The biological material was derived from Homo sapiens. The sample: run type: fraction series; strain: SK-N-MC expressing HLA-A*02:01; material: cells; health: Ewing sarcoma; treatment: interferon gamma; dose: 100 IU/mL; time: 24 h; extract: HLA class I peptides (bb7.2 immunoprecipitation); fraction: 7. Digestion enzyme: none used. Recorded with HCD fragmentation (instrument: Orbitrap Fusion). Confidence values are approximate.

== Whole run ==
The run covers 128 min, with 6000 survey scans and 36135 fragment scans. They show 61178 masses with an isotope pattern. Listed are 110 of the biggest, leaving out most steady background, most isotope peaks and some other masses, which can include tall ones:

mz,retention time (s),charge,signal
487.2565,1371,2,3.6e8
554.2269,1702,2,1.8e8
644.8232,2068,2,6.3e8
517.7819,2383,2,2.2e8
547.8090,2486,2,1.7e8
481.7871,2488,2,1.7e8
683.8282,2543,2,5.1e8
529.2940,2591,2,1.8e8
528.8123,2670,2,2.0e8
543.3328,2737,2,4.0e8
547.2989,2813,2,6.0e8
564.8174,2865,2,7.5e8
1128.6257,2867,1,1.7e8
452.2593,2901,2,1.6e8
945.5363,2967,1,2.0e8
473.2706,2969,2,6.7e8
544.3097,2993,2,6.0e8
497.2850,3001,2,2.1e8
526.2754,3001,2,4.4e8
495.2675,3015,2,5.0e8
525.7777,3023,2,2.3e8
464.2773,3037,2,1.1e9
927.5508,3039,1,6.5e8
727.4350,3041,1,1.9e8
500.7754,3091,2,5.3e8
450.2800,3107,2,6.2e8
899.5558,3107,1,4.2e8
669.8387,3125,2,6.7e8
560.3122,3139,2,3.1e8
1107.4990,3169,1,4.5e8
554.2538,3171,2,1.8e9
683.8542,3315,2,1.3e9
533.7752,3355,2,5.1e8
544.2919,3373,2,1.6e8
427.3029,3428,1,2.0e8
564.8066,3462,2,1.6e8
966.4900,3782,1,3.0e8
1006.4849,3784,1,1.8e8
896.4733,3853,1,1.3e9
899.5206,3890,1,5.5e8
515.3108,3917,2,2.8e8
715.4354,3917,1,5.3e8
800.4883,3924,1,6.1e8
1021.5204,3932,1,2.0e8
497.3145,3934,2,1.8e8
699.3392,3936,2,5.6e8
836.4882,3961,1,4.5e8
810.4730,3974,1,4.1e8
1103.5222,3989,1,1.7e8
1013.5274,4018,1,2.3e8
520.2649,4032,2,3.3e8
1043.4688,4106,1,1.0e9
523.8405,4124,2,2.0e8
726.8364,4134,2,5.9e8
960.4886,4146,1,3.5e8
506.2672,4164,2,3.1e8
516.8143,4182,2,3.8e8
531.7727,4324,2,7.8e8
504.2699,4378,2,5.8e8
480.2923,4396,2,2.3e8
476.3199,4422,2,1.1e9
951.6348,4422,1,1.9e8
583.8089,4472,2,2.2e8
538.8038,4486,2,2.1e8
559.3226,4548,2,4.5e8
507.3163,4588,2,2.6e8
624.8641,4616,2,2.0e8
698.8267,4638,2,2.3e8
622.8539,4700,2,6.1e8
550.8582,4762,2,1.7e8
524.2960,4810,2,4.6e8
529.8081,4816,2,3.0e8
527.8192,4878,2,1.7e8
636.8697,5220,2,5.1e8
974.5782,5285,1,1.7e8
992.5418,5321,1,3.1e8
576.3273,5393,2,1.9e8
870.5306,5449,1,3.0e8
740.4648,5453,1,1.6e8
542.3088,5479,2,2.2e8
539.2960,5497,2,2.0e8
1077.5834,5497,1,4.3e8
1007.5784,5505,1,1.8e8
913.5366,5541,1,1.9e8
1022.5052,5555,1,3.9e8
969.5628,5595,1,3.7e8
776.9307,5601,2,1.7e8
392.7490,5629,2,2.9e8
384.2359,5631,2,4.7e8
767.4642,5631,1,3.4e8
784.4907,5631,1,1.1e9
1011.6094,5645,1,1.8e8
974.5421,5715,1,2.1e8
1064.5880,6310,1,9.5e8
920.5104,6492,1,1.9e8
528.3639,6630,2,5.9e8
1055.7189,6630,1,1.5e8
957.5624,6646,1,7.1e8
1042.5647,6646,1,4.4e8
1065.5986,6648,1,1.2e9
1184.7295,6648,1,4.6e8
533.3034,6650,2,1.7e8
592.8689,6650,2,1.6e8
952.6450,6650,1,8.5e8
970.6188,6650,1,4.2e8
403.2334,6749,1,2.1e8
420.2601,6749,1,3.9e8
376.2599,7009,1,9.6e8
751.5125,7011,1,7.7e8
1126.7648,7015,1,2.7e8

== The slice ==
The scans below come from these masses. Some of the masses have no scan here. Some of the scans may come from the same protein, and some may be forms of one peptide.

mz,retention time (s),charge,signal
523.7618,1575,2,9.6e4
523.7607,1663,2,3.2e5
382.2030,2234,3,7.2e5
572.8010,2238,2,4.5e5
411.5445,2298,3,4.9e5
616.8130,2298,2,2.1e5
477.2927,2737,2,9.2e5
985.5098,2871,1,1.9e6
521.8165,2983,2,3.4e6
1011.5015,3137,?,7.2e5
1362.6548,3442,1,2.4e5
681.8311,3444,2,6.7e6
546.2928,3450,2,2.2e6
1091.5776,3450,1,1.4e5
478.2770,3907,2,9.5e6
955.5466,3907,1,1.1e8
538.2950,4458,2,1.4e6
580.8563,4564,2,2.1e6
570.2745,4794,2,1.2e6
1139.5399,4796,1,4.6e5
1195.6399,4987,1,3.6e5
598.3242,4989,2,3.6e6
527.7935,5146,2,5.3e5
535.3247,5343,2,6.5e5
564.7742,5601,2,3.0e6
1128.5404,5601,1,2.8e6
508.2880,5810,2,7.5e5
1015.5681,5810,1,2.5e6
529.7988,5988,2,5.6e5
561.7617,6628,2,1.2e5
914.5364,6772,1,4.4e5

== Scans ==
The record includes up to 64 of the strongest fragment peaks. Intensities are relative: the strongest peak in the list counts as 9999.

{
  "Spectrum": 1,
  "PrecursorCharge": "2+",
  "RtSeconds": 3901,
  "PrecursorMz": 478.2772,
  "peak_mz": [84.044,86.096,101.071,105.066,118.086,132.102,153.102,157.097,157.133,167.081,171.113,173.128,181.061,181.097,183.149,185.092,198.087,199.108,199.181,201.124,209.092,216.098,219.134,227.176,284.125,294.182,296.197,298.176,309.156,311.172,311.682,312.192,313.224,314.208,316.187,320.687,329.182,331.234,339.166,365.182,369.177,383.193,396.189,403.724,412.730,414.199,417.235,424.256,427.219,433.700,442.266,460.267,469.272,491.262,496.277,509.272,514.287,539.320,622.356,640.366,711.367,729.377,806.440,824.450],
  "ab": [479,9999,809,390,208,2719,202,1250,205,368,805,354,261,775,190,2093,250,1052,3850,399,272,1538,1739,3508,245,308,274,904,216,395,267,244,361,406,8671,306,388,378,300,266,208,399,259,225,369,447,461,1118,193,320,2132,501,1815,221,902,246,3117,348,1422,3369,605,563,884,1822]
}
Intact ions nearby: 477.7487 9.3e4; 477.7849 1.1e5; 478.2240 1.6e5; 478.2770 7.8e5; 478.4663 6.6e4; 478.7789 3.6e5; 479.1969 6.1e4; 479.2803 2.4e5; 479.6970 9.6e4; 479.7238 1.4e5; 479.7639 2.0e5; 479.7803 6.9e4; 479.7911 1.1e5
Marked peaks:
84.044,imm Q-NH3
86.096,imm L/I
101.071,imm Q
132.102,y1
157.097,internal PS-CO
167.081,internal PS-H2O
171.113,internal PT-CO
181.097,internal PT-H2O
185.092,internal PS
198.087,internal SQ-H2O
199.108,internal PT
199.181,a2
201.124,y2-H2O
216.098,internal SQ
219.134,y2
227.176,b2
296.197,b3-H2O
298.176,y3-H2O
311.172,internal LSQ-H2O
314.208,b3
316.187,y3
329.182,internal LSQ
383.193,internal PTPS
414.199,internal SQPT
417.235,y4
424.256,b4-H2O
442.266,b4
469.272,prec-H2O 2+
496.277,y5-H2O
514.287,y5
539.320,b5
622.356,b6-H2O
640.366,b6
711.367,y7-H2O
729.377,y7
806.440,b8-H2O
824.450,b8
Peptide: ILSQPTPSL
Probability correct: 99%
Competing matches: nothing close
Protein: ATPase family AAA domain-containing protein 2 (ATAD2, Q6PL18)

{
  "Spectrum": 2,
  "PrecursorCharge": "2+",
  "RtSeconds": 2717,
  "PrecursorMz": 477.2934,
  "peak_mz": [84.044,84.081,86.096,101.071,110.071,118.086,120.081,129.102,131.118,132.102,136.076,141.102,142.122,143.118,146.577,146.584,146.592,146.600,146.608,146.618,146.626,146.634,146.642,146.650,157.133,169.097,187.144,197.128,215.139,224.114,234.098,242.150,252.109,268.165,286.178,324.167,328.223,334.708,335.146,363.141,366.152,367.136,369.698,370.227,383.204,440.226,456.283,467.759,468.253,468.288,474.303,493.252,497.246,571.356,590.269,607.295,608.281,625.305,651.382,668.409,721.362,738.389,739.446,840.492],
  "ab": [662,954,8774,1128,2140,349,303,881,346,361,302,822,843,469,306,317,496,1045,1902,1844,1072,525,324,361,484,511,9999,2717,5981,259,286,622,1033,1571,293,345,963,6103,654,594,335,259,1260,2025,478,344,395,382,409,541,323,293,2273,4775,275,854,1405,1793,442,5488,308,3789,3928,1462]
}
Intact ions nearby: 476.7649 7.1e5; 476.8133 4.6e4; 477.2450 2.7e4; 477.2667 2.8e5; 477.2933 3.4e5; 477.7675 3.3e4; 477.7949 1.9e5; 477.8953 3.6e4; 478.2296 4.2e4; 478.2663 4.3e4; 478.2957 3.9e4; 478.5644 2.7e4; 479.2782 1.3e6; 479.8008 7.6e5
Marked peaks:
86.096,imm L/I
132.102,y1
141.102,internal AP-CO
169.097,internal AP
187.144,a2
197.128,b2-H2O
215.139,b2
268.165,b3-H2O
286.178,b3
334.708,y6 2+
370.227,y7 2+
468.288,prec-H2O 2+
474.303,y4
571.356,y5
651.382,y6-NH3
668.409,y6
739.446,y7
840.492,y8
Peptide: ITAPPSRVL
Probability correct: 99%
Competing matches: nothing close
Protein: Stearoyl-CoA desaturase (SCD, O00767)
Probably mixed in: TLLQGGHNL [z=2] - b3 328.223, y3 383.204, y4 440.226, b4 456.283, y5 497.246, y6 625.305, y7 738.389

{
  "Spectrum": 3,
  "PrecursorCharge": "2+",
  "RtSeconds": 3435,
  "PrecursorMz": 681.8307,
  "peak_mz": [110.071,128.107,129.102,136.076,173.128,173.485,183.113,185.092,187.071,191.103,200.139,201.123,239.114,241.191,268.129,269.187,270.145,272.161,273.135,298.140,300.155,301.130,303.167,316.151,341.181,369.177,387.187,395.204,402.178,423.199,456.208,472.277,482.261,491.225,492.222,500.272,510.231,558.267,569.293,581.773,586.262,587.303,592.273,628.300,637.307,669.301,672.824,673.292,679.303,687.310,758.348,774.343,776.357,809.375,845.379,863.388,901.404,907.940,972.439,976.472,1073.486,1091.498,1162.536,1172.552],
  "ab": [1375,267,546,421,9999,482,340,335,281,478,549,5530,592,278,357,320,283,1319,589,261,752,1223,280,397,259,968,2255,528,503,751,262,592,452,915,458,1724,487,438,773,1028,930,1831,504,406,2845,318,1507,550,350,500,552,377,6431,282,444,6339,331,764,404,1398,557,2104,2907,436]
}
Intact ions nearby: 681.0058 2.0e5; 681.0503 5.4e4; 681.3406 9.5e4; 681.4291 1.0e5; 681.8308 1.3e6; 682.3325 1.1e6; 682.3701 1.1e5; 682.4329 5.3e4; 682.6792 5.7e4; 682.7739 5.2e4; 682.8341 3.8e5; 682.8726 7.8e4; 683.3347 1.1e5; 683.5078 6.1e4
Marked peaks:
110.071,imm H
136.076,imm Y
173.128,a2
183.113,b2-H2O
185.092,internal SP
187.071,internal AD
191.103,y2
201.123,b2
239.114,internal TH
272.161,b3
273.135,internal HY-CO
298.140,internal DLS-H2O
300.155,internal LAD
301.130,internal HY
316.151,internal DLS
369.177,b4-H2O
387.187,b4
402.178,internal THY
423.199,internal PSTH
472.277,a5
482.261,b5-H2O
491.225,y4
500.272,b5
569.293,b6-H2O
581.773,y11 2+
586.262,internal PSTHY
587.303,b6
592.273,y5
628.300,b12-H2O 2+
637.307,b12 2+
672.824,prec-H2O 2+
679.303,y6
687.310,internal PSTHYT
758.348,y7-H2O
776.357,y7
845.379,y8-H2O
863.388,y8
976.472,y9
1073.486,y10-H2O
1091.498,y10
1162.536,y11
1172.552,b11
Peptide: SLADLSPSTHYTA
Probability correct: 99%
Competing matches: nothing close
Protein: Tenascin (TNC, P24821)

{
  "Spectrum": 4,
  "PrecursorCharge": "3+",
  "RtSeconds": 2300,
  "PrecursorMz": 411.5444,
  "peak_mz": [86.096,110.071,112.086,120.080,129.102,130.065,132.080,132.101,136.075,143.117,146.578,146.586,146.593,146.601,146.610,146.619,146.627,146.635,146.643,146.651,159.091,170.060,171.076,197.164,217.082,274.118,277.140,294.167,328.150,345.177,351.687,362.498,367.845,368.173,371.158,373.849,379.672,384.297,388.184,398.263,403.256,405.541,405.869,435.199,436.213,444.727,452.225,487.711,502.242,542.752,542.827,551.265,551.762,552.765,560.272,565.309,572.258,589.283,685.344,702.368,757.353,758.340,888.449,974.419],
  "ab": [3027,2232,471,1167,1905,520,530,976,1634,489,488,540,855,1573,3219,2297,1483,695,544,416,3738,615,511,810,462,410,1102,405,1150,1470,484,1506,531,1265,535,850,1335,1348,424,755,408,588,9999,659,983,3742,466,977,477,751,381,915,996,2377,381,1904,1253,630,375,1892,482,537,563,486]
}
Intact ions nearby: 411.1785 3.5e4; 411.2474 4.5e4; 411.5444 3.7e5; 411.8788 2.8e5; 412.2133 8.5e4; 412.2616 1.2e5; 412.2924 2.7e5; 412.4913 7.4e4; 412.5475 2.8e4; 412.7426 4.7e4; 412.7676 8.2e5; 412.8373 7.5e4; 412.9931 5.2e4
Marked peaks:
86.096,imm L/I
110.071,imm H
112.086,imm R-NH3
132.101,y1
136.075,imm Y
159.091,imm W
217.082,internal TD
294.167,internal HR
328.150,b3-NH3
345.177,b3
351.687,y5 2+
405.541,prec-H2O 3+
405.869,prec-NH3 3+
436.213,y6-NH3 2+
444.727,y6 2+
502.242,y7 2+
542.752,b8-NH3 2+
551.265,b8 2+
551.762,b8 2+ 13C
552.765,y8 2+
565.309,y4
685.344,y5-NH3
702.368,y5
888.449,y6
Peptide: KTDWHRYNL
Probability correct: 99%
Competing matches: nothing close
Protein: Cytoplasmic 60S subunit biogenesis factor ZNF622 (ZNF622, Q969S3)

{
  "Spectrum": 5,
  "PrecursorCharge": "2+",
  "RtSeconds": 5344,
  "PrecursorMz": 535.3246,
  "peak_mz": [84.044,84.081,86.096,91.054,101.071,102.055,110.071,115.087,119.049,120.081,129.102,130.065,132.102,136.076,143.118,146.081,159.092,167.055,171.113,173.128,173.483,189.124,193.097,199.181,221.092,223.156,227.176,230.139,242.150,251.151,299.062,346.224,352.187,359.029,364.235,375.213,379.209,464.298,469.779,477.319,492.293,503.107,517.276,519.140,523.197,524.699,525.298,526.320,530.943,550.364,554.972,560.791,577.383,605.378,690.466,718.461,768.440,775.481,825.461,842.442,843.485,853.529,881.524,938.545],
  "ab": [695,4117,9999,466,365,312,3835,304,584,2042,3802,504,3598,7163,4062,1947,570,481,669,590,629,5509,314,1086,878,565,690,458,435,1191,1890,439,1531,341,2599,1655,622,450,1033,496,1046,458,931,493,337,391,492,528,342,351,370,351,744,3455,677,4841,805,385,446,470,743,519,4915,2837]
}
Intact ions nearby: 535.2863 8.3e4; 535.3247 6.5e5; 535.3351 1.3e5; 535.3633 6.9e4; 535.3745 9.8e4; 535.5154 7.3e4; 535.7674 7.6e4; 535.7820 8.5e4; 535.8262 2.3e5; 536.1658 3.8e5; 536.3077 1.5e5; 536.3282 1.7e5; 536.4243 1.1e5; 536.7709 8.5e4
Marked peaks:
86.096,imm L/I
110.071,imm H
132.102,y1
136.076,imm Y
171.113,y2-H2O
189.124,y2
193.097,internal YG-CO
199.181,a2
221.092,internal YG
223.156,internal LH-CO
227.176,b2
242.150,internal LGA
251.151,internal LH
346.224,b3-H2O
352.187,y3
364.235,b3
379.209,internal HLGA
469.779,b9 2+
477.319,b4
526.320,prec-H2O 2+
577.383,a6
605.378,b6
690.466,a7
718.461,b7
853.529,a8
881.524,b8
938.545,b9
Peptide: LLHLGALYGI
Probability correct: 98%
Competing matches: nothing close
Protein: Stearoyl-CoA desaturase (SCD, O00767)

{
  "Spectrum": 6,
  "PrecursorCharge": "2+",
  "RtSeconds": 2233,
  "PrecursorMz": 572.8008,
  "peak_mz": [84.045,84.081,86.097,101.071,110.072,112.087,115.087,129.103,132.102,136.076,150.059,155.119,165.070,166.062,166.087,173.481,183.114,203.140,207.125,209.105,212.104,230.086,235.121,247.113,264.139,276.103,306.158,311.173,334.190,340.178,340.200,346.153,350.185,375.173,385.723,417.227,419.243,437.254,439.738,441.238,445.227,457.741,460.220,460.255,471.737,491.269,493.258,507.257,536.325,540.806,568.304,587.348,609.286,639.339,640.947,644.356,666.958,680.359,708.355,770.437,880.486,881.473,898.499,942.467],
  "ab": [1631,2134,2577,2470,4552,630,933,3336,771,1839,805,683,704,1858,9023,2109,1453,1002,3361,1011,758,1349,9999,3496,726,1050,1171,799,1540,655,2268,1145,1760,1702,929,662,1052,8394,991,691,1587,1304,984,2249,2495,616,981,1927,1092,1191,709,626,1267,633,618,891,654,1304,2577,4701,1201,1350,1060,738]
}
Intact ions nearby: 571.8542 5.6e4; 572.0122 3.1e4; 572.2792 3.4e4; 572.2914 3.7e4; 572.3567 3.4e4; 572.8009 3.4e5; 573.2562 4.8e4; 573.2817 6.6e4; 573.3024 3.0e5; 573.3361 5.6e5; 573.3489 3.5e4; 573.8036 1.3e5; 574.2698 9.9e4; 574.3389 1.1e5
Marked peaks:
84.045,imm Q-NH3
86.097,imm L/I
101.071,imm Q
110.072,imm H
132.102,y1
183.114,b2-CH4SO
203.140,y2
247.113,b2
306.158,internal PHA
311.173,b3-CH4SO
334.190,internal PHV
340.200,y3
375.173,b3
385.723,y7 2+
419.243,y4-H2O
437.254,y4
441.238,y8-NH3 2+
471.737,b8 2+
507.257,b9 2+
536.325,y5
540.806,prec-CH4SO 2+
568.304,internal PHVPH
609.286,b5
639.339,internal PHVPHA
644.356,b6-CH4SO
680.359,a6
708.355,b6
770.437,y7
881.473,y8-NH3
898.499,y8
942.467,b8
Peptide: VM(+15.99)QPHVPHAI
Probability correct: 99%
Competing matches: nothing close
Protein: Kinesin-like protein KIF23 (KIF23, Q02241)

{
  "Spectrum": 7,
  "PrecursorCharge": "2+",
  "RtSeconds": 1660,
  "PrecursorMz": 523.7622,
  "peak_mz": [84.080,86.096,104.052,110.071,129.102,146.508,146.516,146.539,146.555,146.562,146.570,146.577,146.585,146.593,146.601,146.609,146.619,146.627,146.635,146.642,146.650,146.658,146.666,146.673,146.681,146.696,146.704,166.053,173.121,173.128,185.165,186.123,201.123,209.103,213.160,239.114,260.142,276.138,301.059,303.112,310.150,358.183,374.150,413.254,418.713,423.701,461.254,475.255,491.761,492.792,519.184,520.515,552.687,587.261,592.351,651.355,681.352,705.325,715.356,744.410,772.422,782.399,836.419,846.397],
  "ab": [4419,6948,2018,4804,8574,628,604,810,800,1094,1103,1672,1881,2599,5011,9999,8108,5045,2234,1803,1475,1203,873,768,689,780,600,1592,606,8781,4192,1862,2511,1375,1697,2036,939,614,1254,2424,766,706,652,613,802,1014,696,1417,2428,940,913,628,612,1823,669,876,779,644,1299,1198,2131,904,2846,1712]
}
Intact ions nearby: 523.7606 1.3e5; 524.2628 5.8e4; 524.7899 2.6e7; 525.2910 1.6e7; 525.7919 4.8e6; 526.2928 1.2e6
Marked peaks:
84.080,imm K-NH3
86.096,imm L/I
104.052,imm M
110.071,imm H
166.053,y1
173.128,a2
201.123,b2
239.114,y2-CH4SO
303.112,y2
310.150,y3-CH4SO
358.183,y6 2+
374.150,y3
413.254,internal KNVA
423.701,y7 2+
491.761,prec-CH4SO 2+
587.261,y5
651.355,y6-CH4SO
715.356,y6
744.410,b7
782.399,y7-CH4SO
846.397,y7
Peptide: SLMKNVAHM(+15.99)
Probability correct: 98%
Competing matches: nothing close
Protein: Cytoplasmic 60S subunit biogenesis factor ZNF622 (ZNF622, Q969S3)

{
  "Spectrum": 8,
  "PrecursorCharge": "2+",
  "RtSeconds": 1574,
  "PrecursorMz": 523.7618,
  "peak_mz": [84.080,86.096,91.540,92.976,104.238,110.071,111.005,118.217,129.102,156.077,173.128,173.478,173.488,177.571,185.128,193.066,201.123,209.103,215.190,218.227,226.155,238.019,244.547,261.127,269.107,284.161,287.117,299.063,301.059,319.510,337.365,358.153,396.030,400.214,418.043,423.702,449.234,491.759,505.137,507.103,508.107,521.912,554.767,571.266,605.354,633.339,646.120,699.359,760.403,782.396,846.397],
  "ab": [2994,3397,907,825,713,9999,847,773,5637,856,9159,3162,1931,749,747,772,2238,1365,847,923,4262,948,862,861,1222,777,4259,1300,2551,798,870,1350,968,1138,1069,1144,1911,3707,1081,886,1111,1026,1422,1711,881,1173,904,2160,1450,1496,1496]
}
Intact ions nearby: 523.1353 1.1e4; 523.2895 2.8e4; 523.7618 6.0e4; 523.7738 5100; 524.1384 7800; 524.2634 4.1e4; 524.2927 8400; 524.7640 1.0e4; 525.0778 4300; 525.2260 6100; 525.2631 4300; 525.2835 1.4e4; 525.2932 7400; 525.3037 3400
Same precursor as scan 7. A modification may sit on another residue here, which would move the fragments between the two sites. Shared peaks include that scan's b2, y7 and y7 2+.
Marked peaks:
84.080,imm K-NH3
86.096,imm L/I
110.071,imm H
173.128,a2
201.123,b2
209.103,internal AH
261.127,internal LM(+15.99)
269.107,y2-H2O
284.161,b3-CH4SO
287.117,y2
358.153,y3
423.702,y7 2+
449.234,b8 2+
491.759,prec-CH4SO 2+
571.266,y5
699.359,y6
760.403,b7
782.396,y7-CH4SO
846.397,y7
Peptide: SLM(+15.99)KNVAHM
Probability correct: 99%
Competing matches: nothing close
Protein: Cytoplasmic 60S subunit biogenesis factor ZNF622 (ZNF622, Q969S3)

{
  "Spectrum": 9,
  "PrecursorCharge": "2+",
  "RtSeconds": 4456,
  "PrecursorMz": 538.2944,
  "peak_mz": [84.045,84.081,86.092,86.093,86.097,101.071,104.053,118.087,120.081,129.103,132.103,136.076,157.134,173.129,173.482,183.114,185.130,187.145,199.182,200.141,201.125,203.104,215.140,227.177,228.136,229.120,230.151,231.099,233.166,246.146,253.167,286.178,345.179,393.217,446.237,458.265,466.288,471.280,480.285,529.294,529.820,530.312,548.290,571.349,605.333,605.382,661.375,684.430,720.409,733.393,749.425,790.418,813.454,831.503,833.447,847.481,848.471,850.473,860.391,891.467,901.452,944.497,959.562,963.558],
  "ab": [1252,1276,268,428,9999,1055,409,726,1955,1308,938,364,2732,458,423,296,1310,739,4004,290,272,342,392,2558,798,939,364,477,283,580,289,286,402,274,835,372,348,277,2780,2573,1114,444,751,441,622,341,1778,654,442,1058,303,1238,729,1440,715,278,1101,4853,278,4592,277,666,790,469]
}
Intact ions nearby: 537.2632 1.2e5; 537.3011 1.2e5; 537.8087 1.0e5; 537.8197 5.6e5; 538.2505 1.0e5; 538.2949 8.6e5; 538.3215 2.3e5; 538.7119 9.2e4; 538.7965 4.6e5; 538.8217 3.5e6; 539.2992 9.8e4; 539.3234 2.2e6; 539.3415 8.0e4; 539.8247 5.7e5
Marked peaks:
84.045,imm E-H2O
86.097,imm L/I
104.053,imm M
132.103,y1
157.134,a2
185.130,b2
187.145,internal LT-CO
203.104,internal TE-CO
215.140,internal LT
231.099,internal TE
286.178,b3
446.237,y7 2+
529.294,prec-H2O 2+
548.290,y4
661.375,y5
790.418,y6
813.454,b7
891.467,y7
944.497,b8
Peptide: ALTELREML
Probability correct: 99%
Competing matches: nothing close
Protein: Pericentrin (PCNT, O95613)
Probably mixed in: IITKDLFQV [z=2] - y1 118.087, b2 227.177, y2 246.146, y3 393.217, b5 571.349, b6 684.430, y6 749.425, b7 831.503, y7 850.473, b8 959.562, y8 963.558

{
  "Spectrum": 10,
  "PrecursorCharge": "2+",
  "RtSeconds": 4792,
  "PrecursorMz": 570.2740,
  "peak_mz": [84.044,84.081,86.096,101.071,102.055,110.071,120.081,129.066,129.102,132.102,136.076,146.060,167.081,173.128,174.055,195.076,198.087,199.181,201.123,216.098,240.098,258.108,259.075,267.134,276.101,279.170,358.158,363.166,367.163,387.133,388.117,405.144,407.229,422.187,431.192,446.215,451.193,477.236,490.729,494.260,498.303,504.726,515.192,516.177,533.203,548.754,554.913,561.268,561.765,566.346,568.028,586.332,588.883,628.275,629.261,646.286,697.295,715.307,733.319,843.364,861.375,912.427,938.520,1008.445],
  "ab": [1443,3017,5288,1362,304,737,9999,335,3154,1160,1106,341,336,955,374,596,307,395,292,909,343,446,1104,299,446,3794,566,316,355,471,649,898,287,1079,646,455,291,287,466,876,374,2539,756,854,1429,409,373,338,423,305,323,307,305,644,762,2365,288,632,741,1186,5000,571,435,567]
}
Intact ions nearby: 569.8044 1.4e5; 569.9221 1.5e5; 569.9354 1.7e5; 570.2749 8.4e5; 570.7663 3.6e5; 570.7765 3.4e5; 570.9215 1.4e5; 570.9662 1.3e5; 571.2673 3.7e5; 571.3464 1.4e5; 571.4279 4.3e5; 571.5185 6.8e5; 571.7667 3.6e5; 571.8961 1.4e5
Marked peaks:
84.044,imm E-H2O
86.096,imm L/I
101.071,a1
102.055,imm E
120.081,imm F
132.102,y1
173.128,internal IS-CO
198.087,internal SQ-H2O
201.123,internal IS
216.098,internal SQ
240.098,internal EQ-H2O
258.108,internal EQ
259.075,b2-NH3
276.101,b2
279.170,y2
363.166,internal SQF
387.133,b3-H2O
388.117,b3-NH3
405.144,b3
407.229,y3
477.236,y4-NH3
494.260,y4
515.192,b4-H2O
516.177,b4-NH3
533.203,b4
561.268,prec-H2O 2+
561.765,prec-NH3 2+
628.275,b5-H2O
629.261,b5-NH3
646.286,b5
715.307,b6-H2O
733.319,b6
843.364,b7-H2O
861.375,b7
1008.445,b8
Peptide: QM(+15.99)EQISQFL
Probability correct: 99%
Competing matches: nothing close
Protein: Transgelin-2 (TAGLN2, P37802) (or a close relative)

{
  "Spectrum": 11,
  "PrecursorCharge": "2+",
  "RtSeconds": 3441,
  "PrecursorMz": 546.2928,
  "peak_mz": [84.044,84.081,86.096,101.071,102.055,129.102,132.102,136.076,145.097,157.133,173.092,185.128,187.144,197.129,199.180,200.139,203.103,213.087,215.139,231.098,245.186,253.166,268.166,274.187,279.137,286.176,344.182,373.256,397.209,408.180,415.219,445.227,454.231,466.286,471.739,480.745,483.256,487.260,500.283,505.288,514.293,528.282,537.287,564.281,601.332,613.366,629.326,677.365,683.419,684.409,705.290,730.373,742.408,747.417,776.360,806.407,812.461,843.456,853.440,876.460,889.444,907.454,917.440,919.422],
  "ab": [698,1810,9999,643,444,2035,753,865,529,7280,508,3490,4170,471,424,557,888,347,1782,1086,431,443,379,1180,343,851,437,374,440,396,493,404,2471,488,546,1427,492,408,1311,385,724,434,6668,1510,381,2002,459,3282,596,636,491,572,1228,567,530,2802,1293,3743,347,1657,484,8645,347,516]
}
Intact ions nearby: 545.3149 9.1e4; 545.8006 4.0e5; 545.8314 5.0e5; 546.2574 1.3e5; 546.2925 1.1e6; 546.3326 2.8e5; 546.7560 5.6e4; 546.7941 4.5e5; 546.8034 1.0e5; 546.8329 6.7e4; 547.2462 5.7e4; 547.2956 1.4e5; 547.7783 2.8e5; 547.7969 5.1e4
Against scan 9, the neutral mass is about 16.00 Da heavier. Recurring here: scan 9's b2, b3 and y1. Shifted by that mass, divided by the ion's charge: that scan's y4 to 564.281, y5 to 677.365, y6 to 806.407, y7 to 907.454, y7 2+ to 454.231.
Marked peaks:
84.044,imm E-H2O
86.096,imm L/I
102.055,imm E
132.102,y1
157.133,a2
185.128,b2
203.103,internal TE-CO
213.087,internal TE-H2O
215.139,y2-CH4SO
231.098,internal TE
268.166,b3-H2O
279.137,y2
286.176,b3
344.182,y3-CH4SO
397.209,b4-H2O
408.180,y3
415.219,b4
445.227,y7-H2O 2+
454.231,y7 2+
471.739,b8-H2O 2+
480.745,b8 2+
500.283,y4-CH4SO
514.293,prec-CH4SO 2+
528.282,internal ELRE
537.287,prec-H2O 2+
564.281,y4
613.366,y5-CH4SO
677.365,y5
684.409,b6
742.408,y6-CH4SO
806.407,y6
843.456,y7-CH4SO
889.444,y7-H2O
907.454,y7
Peptide: ALTELREM(+15.99)L
Probability correct: 99%
Competing matches: nothing close
Protein: Pericentrin (PCNT, O95613)

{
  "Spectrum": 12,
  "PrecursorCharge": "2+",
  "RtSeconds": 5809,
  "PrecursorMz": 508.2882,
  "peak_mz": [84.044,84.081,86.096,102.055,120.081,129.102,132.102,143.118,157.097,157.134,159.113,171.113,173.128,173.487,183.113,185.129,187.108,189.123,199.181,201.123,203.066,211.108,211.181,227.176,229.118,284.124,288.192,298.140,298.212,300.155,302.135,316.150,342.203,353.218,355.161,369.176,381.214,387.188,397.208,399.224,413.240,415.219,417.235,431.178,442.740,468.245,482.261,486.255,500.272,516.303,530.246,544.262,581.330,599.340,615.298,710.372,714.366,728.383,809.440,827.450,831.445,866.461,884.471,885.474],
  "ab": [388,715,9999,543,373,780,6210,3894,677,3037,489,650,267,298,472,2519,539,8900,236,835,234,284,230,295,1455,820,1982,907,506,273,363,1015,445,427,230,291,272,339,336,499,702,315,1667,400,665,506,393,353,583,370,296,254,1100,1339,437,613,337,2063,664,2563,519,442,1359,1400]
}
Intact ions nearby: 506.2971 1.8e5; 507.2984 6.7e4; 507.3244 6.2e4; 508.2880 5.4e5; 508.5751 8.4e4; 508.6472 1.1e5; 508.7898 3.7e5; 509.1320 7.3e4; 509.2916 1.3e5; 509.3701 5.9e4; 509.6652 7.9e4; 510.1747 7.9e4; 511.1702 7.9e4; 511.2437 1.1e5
Marked peaks:
84.044,imm E-H2O
86.096,imm L/I
102.055,imm E
129.102,internal VG-CO
132.102,y1
157.097,internal VG
157.134,a2
159.113,internal SV-CO
171.113,y2-H2O
185.129,b2
187.108,internal SV
189.123,y2
199.181,internal LL-CO
201.123,internal LD-CO
203.066,internal DS
227.176,internal LL
229.118,internal LD
284.124,internal DSV-H2O
288.192,y3
298.140,internal LDS-H2O
298.212,b3
302.135,internal DSV
316.150,internal LDS
342.203,internal LLD
399.224,y4-H2O
413.240,b4
415.219,internal LDSV
417.235,y4
431.178,internal DSVE
482.261,b5-H2O
500.272,b5
516.303,y5
581.330,b6-H2O
599.340,b6
710.372,b7-H2O
728.383,b7
809.440,b8-H2O
827.450,b8
831.445,y8
866.461,b9-H2O
884.471,b9
885.474,b9 13C
Peptide: ALLDSVEVGL
Probability correct: 99%
Competing matches: nothing close
Protein: Pericentrin (PCNT, O95613)

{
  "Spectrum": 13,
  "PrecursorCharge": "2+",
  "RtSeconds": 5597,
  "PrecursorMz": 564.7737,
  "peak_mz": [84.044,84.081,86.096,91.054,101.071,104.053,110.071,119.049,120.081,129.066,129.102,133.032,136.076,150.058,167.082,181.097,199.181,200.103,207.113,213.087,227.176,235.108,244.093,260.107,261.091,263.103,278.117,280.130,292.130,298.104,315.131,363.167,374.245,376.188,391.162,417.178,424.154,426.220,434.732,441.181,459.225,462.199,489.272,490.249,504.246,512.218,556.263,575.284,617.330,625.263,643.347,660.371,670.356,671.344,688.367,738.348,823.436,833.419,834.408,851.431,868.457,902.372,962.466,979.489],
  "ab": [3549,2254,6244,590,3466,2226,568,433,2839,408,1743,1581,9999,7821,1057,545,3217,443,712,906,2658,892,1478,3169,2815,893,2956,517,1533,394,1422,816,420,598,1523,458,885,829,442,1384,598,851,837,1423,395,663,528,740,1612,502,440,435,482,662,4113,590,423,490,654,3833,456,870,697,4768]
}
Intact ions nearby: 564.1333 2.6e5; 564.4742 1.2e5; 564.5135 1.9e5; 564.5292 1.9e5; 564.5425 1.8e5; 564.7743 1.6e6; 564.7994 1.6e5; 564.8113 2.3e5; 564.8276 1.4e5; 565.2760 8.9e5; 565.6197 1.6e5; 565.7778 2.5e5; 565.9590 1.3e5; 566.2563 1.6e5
Marked peaks:
84.044,imm Q-NH3
86.096,imm L/I
101.071,imm Q
104.053,imm M
120.081,imm F
136.076,imm Y
150.058,y1
199.181,a2
200.103,internal QA
207.113,internal AY-CO
227.176,b2
235.108,internal AY
244.093,internal DQ
260.107,y2-H2O
261.091,y2-NH3
263.103,internal FD
278.117,y2
292.130,internal YQ
315.131,internal DQA
363.167,internal QAY
374.245,b3
376.188,internal LFD
391.162,internal FDQ
424.154,y3-NH3
441.181,y3
462.199,internal FDQA
489.272,b4
504.246,internal LFDQ
512.218,y4
556.263,prec-NH3 2+
617.330,b5
660.371,a6
670.356,b6-H2O
671.344,b6-NH3
688.367,b6
823.436,a7
833.419,b7-H2O
834.408,b7-NH3
851.431,b7
902.372,y7
962.466,b8-NH3
979.489,b8
Peptide: LLFDQAYQM
Probability correct: 99%
Competing matches: nothing close
Protein: ATPase family AAA domain-containing protein 2 (ATAD2, Q6PL18)

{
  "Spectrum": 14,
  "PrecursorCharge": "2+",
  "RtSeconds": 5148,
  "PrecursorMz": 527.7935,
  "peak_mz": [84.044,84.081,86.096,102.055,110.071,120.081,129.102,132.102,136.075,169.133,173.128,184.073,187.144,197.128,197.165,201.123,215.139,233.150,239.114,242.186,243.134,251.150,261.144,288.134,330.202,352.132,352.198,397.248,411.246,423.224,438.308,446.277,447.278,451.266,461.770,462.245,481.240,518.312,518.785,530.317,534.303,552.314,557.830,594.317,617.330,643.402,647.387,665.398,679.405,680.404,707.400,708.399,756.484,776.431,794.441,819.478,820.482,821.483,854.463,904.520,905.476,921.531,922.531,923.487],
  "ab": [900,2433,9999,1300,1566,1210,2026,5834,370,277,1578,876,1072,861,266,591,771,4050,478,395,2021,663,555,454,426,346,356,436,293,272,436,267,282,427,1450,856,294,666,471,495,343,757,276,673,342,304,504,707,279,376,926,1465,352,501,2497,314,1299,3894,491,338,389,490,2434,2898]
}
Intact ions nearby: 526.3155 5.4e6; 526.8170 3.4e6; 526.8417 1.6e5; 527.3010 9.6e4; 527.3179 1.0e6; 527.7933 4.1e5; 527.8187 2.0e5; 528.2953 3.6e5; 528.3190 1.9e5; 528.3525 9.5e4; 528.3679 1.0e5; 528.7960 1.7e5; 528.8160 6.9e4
Marked peaks:
84.044,imm E-H2O
86.096,imm L/I
102.055,imm E
110.071,imm H
132.102,y1
173.128,a2
187.144,internal TL-CO
197.128,internal TL-H2O
201.123,b2
215.139,internal TL
239.114,internal HT
243.134,y2-H2O
251.150,internal LH
261.144,y2
352.198,internal LHT
451.266,b4
462.245,b8 2+
481.240,internal HTLE
518.785,prec-H2O 2+
534.303,b5-H2O
552.314,b5
647.387,b6-H2O
665.398,b6
776.431,b7-H2O
794.441,b7
854.463,y7
905.476,b8-H2O
923.487,b8
Peptide: SLLHTLEEL
Probability correct: 98%
Competing matches: nothing close
Protein: Pericentrin (PCNT, O95613)

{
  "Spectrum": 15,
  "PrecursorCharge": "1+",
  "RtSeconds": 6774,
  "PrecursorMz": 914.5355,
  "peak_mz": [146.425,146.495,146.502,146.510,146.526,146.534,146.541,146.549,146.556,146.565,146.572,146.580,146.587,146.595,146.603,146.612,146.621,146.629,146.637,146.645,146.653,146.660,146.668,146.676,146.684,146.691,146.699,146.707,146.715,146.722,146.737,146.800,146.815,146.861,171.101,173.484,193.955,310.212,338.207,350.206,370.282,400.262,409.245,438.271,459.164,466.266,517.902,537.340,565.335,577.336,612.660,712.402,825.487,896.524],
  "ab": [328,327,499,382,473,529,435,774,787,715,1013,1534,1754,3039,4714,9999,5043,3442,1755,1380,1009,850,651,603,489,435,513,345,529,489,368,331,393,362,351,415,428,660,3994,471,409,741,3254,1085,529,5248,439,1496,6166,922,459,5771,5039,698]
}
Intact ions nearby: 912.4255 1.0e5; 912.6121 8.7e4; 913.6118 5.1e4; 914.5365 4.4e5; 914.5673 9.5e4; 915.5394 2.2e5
Marked peaks:
310.212,a3
338.207,b3
350.206,y3
409.245,b4
438.271,a5
466.266,b5
537.340,a6
565.335,b6
577.336,y6
712.402,b7
825.487,b8
896.524,prec-H2O
Peptide: (-17.03)-QLLAGVFLA
Probability correct: 99%
Competing matches: nothing close
Protein: Tenascin (TNC, P24821)

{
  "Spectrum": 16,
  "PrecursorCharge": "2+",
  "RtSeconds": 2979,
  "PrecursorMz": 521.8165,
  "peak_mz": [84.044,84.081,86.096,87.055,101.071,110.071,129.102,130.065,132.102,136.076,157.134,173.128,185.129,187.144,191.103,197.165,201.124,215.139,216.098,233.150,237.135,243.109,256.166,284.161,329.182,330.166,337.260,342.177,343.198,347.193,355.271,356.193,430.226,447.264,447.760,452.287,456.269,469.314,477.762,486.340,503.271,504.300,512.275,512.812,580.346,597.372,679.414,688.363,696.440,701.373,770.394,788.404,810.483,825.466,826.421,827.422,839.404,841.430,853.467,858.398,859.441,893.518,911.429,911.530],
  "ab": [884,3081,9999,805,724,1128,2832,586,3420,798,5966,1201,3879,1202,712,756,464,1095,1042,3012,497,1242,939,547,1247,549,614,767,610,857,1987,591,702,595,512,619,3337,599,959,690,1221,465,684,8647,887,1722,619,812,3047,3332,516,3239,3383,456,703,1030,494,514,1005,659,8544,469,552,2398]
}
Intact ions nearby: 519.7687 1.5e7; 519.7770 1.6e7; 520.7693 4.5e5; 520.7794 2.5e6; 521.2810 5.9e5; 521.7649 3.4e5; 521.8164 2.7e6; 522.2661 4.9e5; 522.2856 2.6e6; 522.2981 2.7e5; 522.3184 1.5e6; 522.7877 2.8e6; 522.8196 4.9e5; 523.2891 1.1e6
Marked peaks:
84.044,imm Q-NH3
84.081,imm K-NH3
86.096,imm L/I
87.055,imm N
101.071,imm Q
132.102,y1
215.139,y2-H2O
216.098,internal NT
233.150,y2
243.109,internal NQ
329.182,y3-H2O
330.166,y3-NH3
337.260,b3-H2O
342.177,internal NQV
347.193,y3
355.271,b3
356.193,internal INQ
447.264,b8-H2O 2+
447.760,b8-NH3 2+
452.287,b4-NH3
456.269,b8 2+
469.314,b4
512.812,prec-H2O 2+
580.346,b5-NH3
597.372,b5
679.414,b6-NH3
688.363,y6
696.440,b6
810.483,b7
893.518,b8-H2O
911.530,b8
Peptide: KLINQVNTI
Probability correct: 99%
Competing matches: nothing close
Protein: Protein furry homolog-like (FRYL, O94915)

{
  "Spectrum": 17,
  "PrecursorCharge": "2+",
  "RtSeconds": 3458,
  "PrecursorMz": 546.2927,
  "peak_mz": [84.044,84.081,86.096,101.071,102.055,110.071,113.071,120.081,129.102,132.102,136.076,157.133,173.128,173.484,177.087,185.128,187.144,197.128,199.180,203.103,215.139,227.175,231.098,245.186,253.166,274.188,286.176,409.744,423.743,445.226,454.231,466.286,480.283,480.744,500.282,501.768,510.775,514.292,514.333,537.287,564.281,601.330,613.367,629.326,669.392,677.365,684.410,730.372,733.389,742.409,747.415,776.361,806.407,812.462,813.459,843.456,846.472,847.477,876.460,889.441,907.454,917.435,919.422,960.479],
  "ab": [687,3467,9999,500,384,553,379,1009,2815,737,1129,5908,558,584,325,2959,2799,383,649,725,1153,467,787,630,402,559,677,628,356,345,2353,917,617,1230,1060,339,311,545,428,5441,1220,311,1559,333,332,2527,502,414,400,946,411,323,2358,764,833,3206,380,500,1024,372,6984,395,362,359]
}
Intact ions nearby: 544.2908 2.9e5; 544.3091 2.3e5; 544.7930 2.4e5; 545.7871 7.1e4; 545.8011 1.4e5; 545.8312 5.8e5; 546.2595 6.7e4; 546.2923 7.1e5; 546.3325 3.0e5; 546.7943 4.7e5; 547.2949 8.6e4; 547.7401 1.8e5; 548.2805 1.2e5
The same precursor as scan 11 and at about the same time. Shared peaks include scan 11's b6, b8 2+, y1, y4, y5, y6, y7 and y7 2+.
Marked peaks:
84.044,imm E-H2O
86.096,imm L/I
102.055,imm E
132.102,y1
157.133,a2
185.128,b2
203.103,internal TE-CO
215.139,y2-CH4SO
231.098,internal TE
286.176,b3
445.226,y7-H2O 2+
454.231,y7 2+
480.744,b8 2+
500.282,y4-CH4SO
501.768,y8-H2O 2+
510.775,y8 2+
514.292,prec-CH4SO 2+
537.287,prec-H2O 2+
564.281,y4
613.367,y5-CH4SO
677.365,y5
684.410,b6
742.409,y6-CH4SO
806.407,y6
843.456,y7-CH4SO
889.441,y7-H2O
907.454,y7
960.479,b8
Peptide: ALTELREM(+15.99)L
Probability correct: 99%
Competing matches: nothing close
Protein: Pericentrin (PCNT, O95613)

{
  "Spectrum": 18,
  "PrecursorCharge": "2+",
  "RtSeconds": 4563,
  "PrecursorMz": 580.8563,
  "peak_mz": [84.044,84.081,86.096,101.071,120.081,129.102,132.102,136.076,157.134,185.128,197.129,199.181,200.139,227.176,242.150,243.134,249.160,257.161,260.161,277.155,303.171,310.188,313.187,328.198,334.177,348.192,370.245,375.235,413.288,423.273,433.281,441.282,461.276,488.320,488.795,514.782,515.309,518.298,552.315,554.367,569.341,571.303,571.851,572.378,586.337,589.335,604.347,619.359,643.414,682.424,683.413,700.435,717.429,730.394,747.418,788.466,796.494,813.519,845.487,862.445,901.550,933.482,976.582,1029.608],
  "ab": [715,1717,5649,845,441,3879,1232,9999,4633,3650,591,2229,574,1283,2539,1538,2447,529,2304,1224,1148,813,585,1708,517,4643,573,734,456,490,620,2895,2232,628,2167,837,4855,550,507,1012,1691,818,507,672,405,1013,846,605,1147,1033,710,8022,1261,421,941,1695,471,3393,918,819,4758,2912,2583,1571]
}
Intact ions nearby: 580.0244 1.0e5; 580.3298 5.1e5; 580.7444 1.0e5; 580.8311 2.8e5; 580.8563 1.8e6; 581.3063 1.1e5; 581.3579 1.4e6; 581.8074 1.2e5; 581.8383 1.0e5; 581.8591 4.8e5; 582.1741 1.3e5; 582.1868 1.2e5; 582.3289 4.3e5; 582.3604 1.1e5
Marked peaks:
84.044,imm Q-NH3
84.081,imm K-NH3
86.096,imm L/I
101.071,imm Q
132.102,y1
136.076,imm Y
157.134,a2
185.128,b2
200.139,internal AK
242.150,y2-H2O
243.134,y2-NH3
249.160,internal LY-CO
257.161,internal GAK
260.161,y2
277.155,internal LY
313.187,internal AIQ
328.198,internal GAKA
334.177,internal YLG
348.192,b3
370.245,internal LGAK
433.281,a4
441.282,internal KAIQ
461.276,b4
488.795,y9 2+
515.309,b10 2+
518.298,b5
571.851,prec-H2O 2+
572.378,y5
589.335,b6
643.414,y6
683.413,y7-NH3
700.435,y7
717.429,b7
788.466,b8
796.494,y8-NH3
813.519,y8
901.550,b9
976.582,y9
1029.608,b10
Peptide: ALYLGAKAIQL
Probability correct: 99%
Competing matches: nothing close
Protein: Anaphase-promoting complex subunit 7 (ANAPC7, Q9UJX3)

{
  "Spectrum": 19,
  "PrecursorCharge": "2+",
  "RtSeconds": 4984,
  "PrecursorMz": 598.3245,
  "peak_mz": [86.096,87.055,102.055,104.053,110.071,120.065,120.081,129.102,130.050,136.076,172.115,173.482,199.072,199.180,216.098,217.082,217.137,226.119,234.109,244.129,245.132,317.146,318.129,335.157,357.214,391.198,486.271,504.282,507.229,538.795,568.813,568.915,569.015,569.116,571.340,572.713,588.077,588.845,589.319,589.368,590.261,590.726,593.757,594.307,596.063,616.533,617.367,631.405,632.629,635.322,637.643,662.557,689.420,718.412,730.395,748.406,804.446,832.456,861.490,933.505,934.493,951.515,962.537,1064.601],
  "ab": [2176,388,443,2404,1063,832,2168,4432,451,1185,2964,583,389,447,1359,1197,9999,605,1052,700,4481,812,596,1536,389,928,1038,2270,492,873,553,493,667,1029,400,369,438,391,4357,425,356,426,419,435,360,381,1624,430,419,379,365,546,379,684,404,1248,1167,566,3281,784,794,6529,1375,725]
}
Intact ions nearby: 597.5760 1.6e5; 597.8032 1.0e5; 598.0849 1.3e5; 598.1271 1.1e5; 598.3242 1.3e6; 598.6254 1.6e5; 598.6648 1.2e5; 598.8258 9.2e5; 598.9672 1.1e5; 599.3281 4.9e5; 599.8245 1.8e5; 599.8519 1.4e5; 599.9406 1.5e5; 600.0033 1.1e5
Marked peaks:
86.096,imm L/I
87.055,imm N
102.055,y1-H2O
104.053,imm M
120.065,y1
120.081,imm F
216.098,y2-H2O
217.082,y2-NH3
217.137,a2
234.109,y2
244.129,internal DK
245.132,b2
317.146,y3-H2O
318.129,y3-NH3
335.157,y3
357.214,internal DKL
391.198,internal FDK
504.282,internal LFDK
507.229,b4
538.795,b9 2+
589.319,prec-H2O 2+
635.322,b5
689.420,y6
730.395,b6-H2O
748.406,b6
804.446,y7
861.490,b7
933.505,y8-H2O
934.493,y8-NH3
951.515,y8
962.537,b8
1064.601,y9
Peptide: MLFDKLITNT
Probability correct: 99%
Competing matches: nothing close
Protein: ATPase family AAA domain-containing protein 2 (ATAD2, Q6PL18)

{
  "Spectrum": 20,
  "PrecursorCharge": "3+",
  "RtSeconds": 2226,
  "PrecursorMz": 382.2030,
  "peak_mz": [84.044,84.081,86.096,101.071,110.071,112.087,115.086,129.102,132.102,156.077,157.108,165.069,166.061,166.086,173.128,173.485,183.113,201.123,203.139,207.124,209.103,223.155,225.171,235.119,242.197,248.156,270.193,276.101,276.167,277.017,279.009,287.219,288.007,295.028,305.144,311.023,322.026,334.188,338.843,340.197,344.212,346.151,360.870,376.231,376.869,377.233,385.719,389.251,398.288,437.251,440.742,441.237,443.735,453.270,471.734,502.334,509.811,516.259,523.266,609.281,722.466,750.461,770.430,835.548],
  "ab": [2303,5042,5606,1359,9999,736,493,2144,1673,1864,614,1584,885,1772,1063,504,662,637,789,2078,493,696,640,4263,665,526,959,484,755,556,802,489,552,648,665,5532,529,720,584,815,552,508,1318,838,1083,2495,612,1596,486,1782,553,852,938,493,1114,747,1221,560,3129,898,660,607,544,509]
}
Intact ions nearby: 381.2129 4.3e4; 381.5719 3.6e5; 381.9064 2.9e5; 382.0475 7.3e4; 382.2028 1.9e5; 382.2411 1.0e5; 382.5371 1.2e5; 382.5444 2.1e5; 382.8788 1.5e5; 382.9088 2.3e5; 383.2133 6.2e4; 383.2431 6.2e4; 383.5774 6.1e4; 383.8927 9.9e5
The same neutral mass as scan 6, in a different charge state and at about the same time. Shared peaks include scan 6's b5, b8 2+, y1, y2, y3, y4, y7 and y7 2+.
Marked peaks:
84.044,imm Q-NH3
86.096,imm L/I
101.071,imm Q
110.071,imm H
132.102,y1
183.113,b2-CH4SO
203.139,y2
305.144,b5 2+
334.188,internal PHV
340.197,y3
360.870,prec-CH4SO 3+
385.719,y7 2+
437.251,y4
441.237,y8-NH3 2+
471.734,b8 2+
523.266,y9 2+
609.281,b5
770.430,y7
Peptide: VM(+15.99)QPHVPHAI
Probability correct: 99%
Competing matches: nothing close
Protein: Kinesin-like protein KIF23 (KIF23, Q02241)

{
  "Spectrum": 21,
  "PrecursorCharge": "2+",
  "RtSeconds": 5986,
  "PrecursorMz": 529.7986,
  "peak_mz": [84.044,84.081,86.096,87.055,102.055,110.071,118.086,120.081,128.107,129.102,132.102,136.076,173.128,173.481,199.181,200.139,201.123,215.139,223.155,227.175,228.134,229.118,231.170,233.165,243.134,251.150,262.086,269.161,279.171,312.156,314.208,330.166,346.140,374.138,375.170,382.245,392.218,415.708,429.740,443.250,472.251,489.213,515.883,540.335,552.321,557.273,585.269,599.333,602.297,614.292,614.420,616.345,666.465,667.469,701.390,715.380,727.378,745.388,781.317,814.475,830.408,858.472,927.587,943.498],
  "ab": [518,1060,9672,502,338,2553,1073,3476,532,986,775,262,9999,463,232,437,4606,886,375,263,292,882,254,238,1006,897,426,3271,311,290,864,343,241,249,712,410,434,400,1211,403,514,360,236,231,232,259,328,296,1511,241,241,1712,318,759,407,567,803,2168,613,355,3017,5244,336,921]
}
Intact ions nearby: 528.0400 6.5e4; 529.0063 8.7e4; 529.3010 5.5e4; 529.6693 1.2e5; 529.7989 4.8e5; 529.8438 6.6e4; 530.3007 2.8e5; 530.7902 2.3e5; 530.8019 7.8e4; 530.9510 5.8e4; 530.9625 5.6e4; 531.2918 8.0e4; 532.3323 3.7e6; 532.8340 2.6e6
Marked peaks:
84.044,imm E-H2O
86.096,imm L/I
102.055,imm E
110.071,imm H
120.081,imm F
132.102,y1
173.128,a2
199.181,internal IL-CO
201.123,b2
215.139,internal LE-CO
227.175,internal IL
243.134,internal LE
251.150,y2-H2O
269.161,y2
312.156,internal LES-H2O
314.208,b3
330.166,internal LES
382.245,y3
429.740,y7 2+
443.250,b4
616.345,y5
727.378,y6-H2O
745.388,y6
858.472,y7
Peptide: SILESFIHL
Probability correct: 95%
Competing matches: nothing close
Protein: Protein furry homolog-like (FRYL, O94915)

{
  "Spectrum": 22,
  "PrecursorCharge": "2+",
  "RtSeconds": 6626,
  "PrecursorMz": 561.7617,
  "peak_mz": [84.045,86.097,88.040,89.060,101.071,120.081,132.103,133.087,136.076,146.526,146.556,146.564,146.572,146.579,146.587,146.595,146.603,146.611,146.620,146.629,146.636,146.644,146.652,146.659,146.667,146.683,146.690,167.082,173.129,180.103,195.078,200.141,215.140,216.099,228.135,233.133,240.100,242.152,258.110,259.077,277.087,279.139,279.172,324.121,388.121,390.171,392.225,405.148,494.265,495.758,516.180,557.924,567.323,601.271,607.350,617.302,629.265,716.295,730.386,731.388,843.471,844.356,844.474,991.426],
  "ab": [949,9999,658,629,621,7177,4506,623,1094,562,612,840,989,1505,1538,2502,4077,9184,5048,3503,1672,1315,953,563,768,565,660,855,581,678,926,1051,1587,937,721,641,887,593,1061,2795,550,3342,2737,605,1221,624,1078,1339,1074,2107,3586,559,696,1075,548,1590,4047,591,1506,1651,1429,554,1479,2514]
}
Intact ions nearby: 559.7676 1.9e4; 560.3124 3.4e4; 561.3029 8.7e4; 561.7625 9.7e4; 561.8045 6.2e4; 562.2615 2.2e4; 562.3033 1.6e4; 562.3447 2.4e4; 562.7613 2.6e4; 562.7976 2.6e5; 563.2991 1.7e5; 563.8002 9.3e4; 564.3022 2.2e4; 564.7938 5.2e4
Relative to scan 10, the neutral mass is about 17.02 Da lighter. Recurring here: scan 10's y1, y2 and y4. Moved by the same mass: that scan's b2 to 259.077, b3 to 388.121, b4 to 516.180, b5 to 629.265, b6 to 716.295.
Marked peaks:
84.045,a1
86.097,imm L/I
101.071,imm Q
120.081,imm F
132.103,y1
195.078,b2-CH4SO
259.077,b2
279.172,y2
324.121,b3-CH4SO
388.121,b3
405.148,internal M(+15.99)EQ
494.265,y4
516.180,b4
601.271,a5
607.350,y5
629.265,b5
716.295,b6
844.356,b7
991.426,b8
Peptide: (-17.03)-QM(+15.99)EQISQFL
Probability correct: 99%
Competing matches: nothing close
Protein: Transgelin-2 (TAGLN2, P37802) (or a close relative)

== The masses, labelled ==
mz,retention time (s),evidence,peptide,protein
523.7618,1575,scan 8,SLM(+15.99)KNVAHM,ZNF622
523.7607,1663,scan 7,SLMKNVAHM(+15.99),ZNF622
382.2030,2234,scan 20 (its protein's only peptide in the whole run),VM(+15.99)QPHVPHAI,KIF23 (rests on one peptide)
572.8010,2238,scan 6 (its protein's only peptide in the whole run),VM(+15.99)QPHVPHAI,KIF23 (rests on one peptide)
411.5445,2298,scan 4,KTDWHRYNL,ZNF622
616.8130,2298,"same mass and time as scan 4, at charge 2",KTDWHRYNL,ZNF622
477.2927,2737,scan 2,ITAPPSRVL,SCD
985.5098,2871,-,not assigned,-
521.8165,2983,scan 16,KLINQVNTI,FRYL
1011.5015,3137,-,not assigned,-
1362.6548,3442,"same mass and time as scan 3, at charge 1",SLADLSPSTHYTA,TNC
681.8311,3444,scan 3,SLADLSPSTHYTA,TNC
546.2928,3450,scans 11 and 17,ALTELREM(+15.99)L,PCNT
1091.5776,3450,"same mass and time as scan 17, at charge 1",ALTELREM(+15.99)L,PCNT
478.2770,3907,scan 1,ILSQPTPSL,ATAD2
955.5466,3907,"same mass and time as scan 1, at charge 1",ILSQPTPSL,ATAD2
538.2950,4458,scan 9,ALTELREML,PCNT
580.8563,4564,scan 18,ALYLGAKAIQL,ANAPC7
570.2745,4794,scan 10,QM(+15.99)EQISQFL,TAGLN2 (or a close relative)
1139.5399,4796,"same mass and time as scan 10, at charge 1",QM(+15.99)EQISQFL,TAGLN2 (or a close relative)
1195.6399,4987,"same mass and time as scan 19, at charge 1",MLFDKLITNT,ATAD2
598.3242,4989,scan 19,MLFDKLITNT,ATAD2
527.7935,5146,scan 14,SLLHTLEEL,PCNT
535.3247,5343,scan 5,LLHLGALYGI,SCD
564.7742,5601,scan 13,LLFDQAYQM,ATAD2
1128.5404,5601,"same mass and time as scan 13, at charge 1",LLFDQAYQM,ATAD2
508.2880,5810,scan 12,ALLDSVEVGL,PCNT
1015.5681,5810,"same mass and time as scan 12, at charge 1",ALLDSVEVGL,PCNT
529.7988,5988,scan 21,SILESFIHL,FRYL
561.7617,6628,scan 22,(-17.03)-QM(+15.99)EQISQFL,TAGLN2 (or a close relative)
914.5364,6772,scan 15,(-17.03)-QLLAGVFLA,TNC

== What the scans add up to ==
- Scans 1, 13 and 19: 3 peptides of ATPase family AAA domain-containing protein 2 (ATAD2, Q6PL18). These scans cover residues 171-180, 515-523 and 1318-1326 of its 1390 residues.
- Scans 2 and 5: 2 peptides of Stearoyl-CoA desaturase (SCD, O00767). These scans cover residues 20-28 and 81-90 of its 359 residues.
- Scans 3 and 15: 2 peptides of Tenascin (TNC, P24821). These scans cover residues 6-14 and 1941-1953 of its 2201 residues.
- Scans 4, 7 and 8: 2 peptides of Cytoplasmic 60S subunit biogenesis factor ZNF622 (ZNF622, Q969S3). These scans cover residues 24-32 and 263-271 of its 477 residues.
- Scans 9, 11, 12, 14 and 17: 3 peptides of Pericentrin (PCNT, O95613). These scans cover residues 276-284, 552-561 and 3014-3022 of its 3336 residues.
- Scans 16 and 21: 2 peptides of Protein furry homolog-like (FRYL, O94915). These scans cover residues 740-748 and 2851-2859 of its 3013 residues.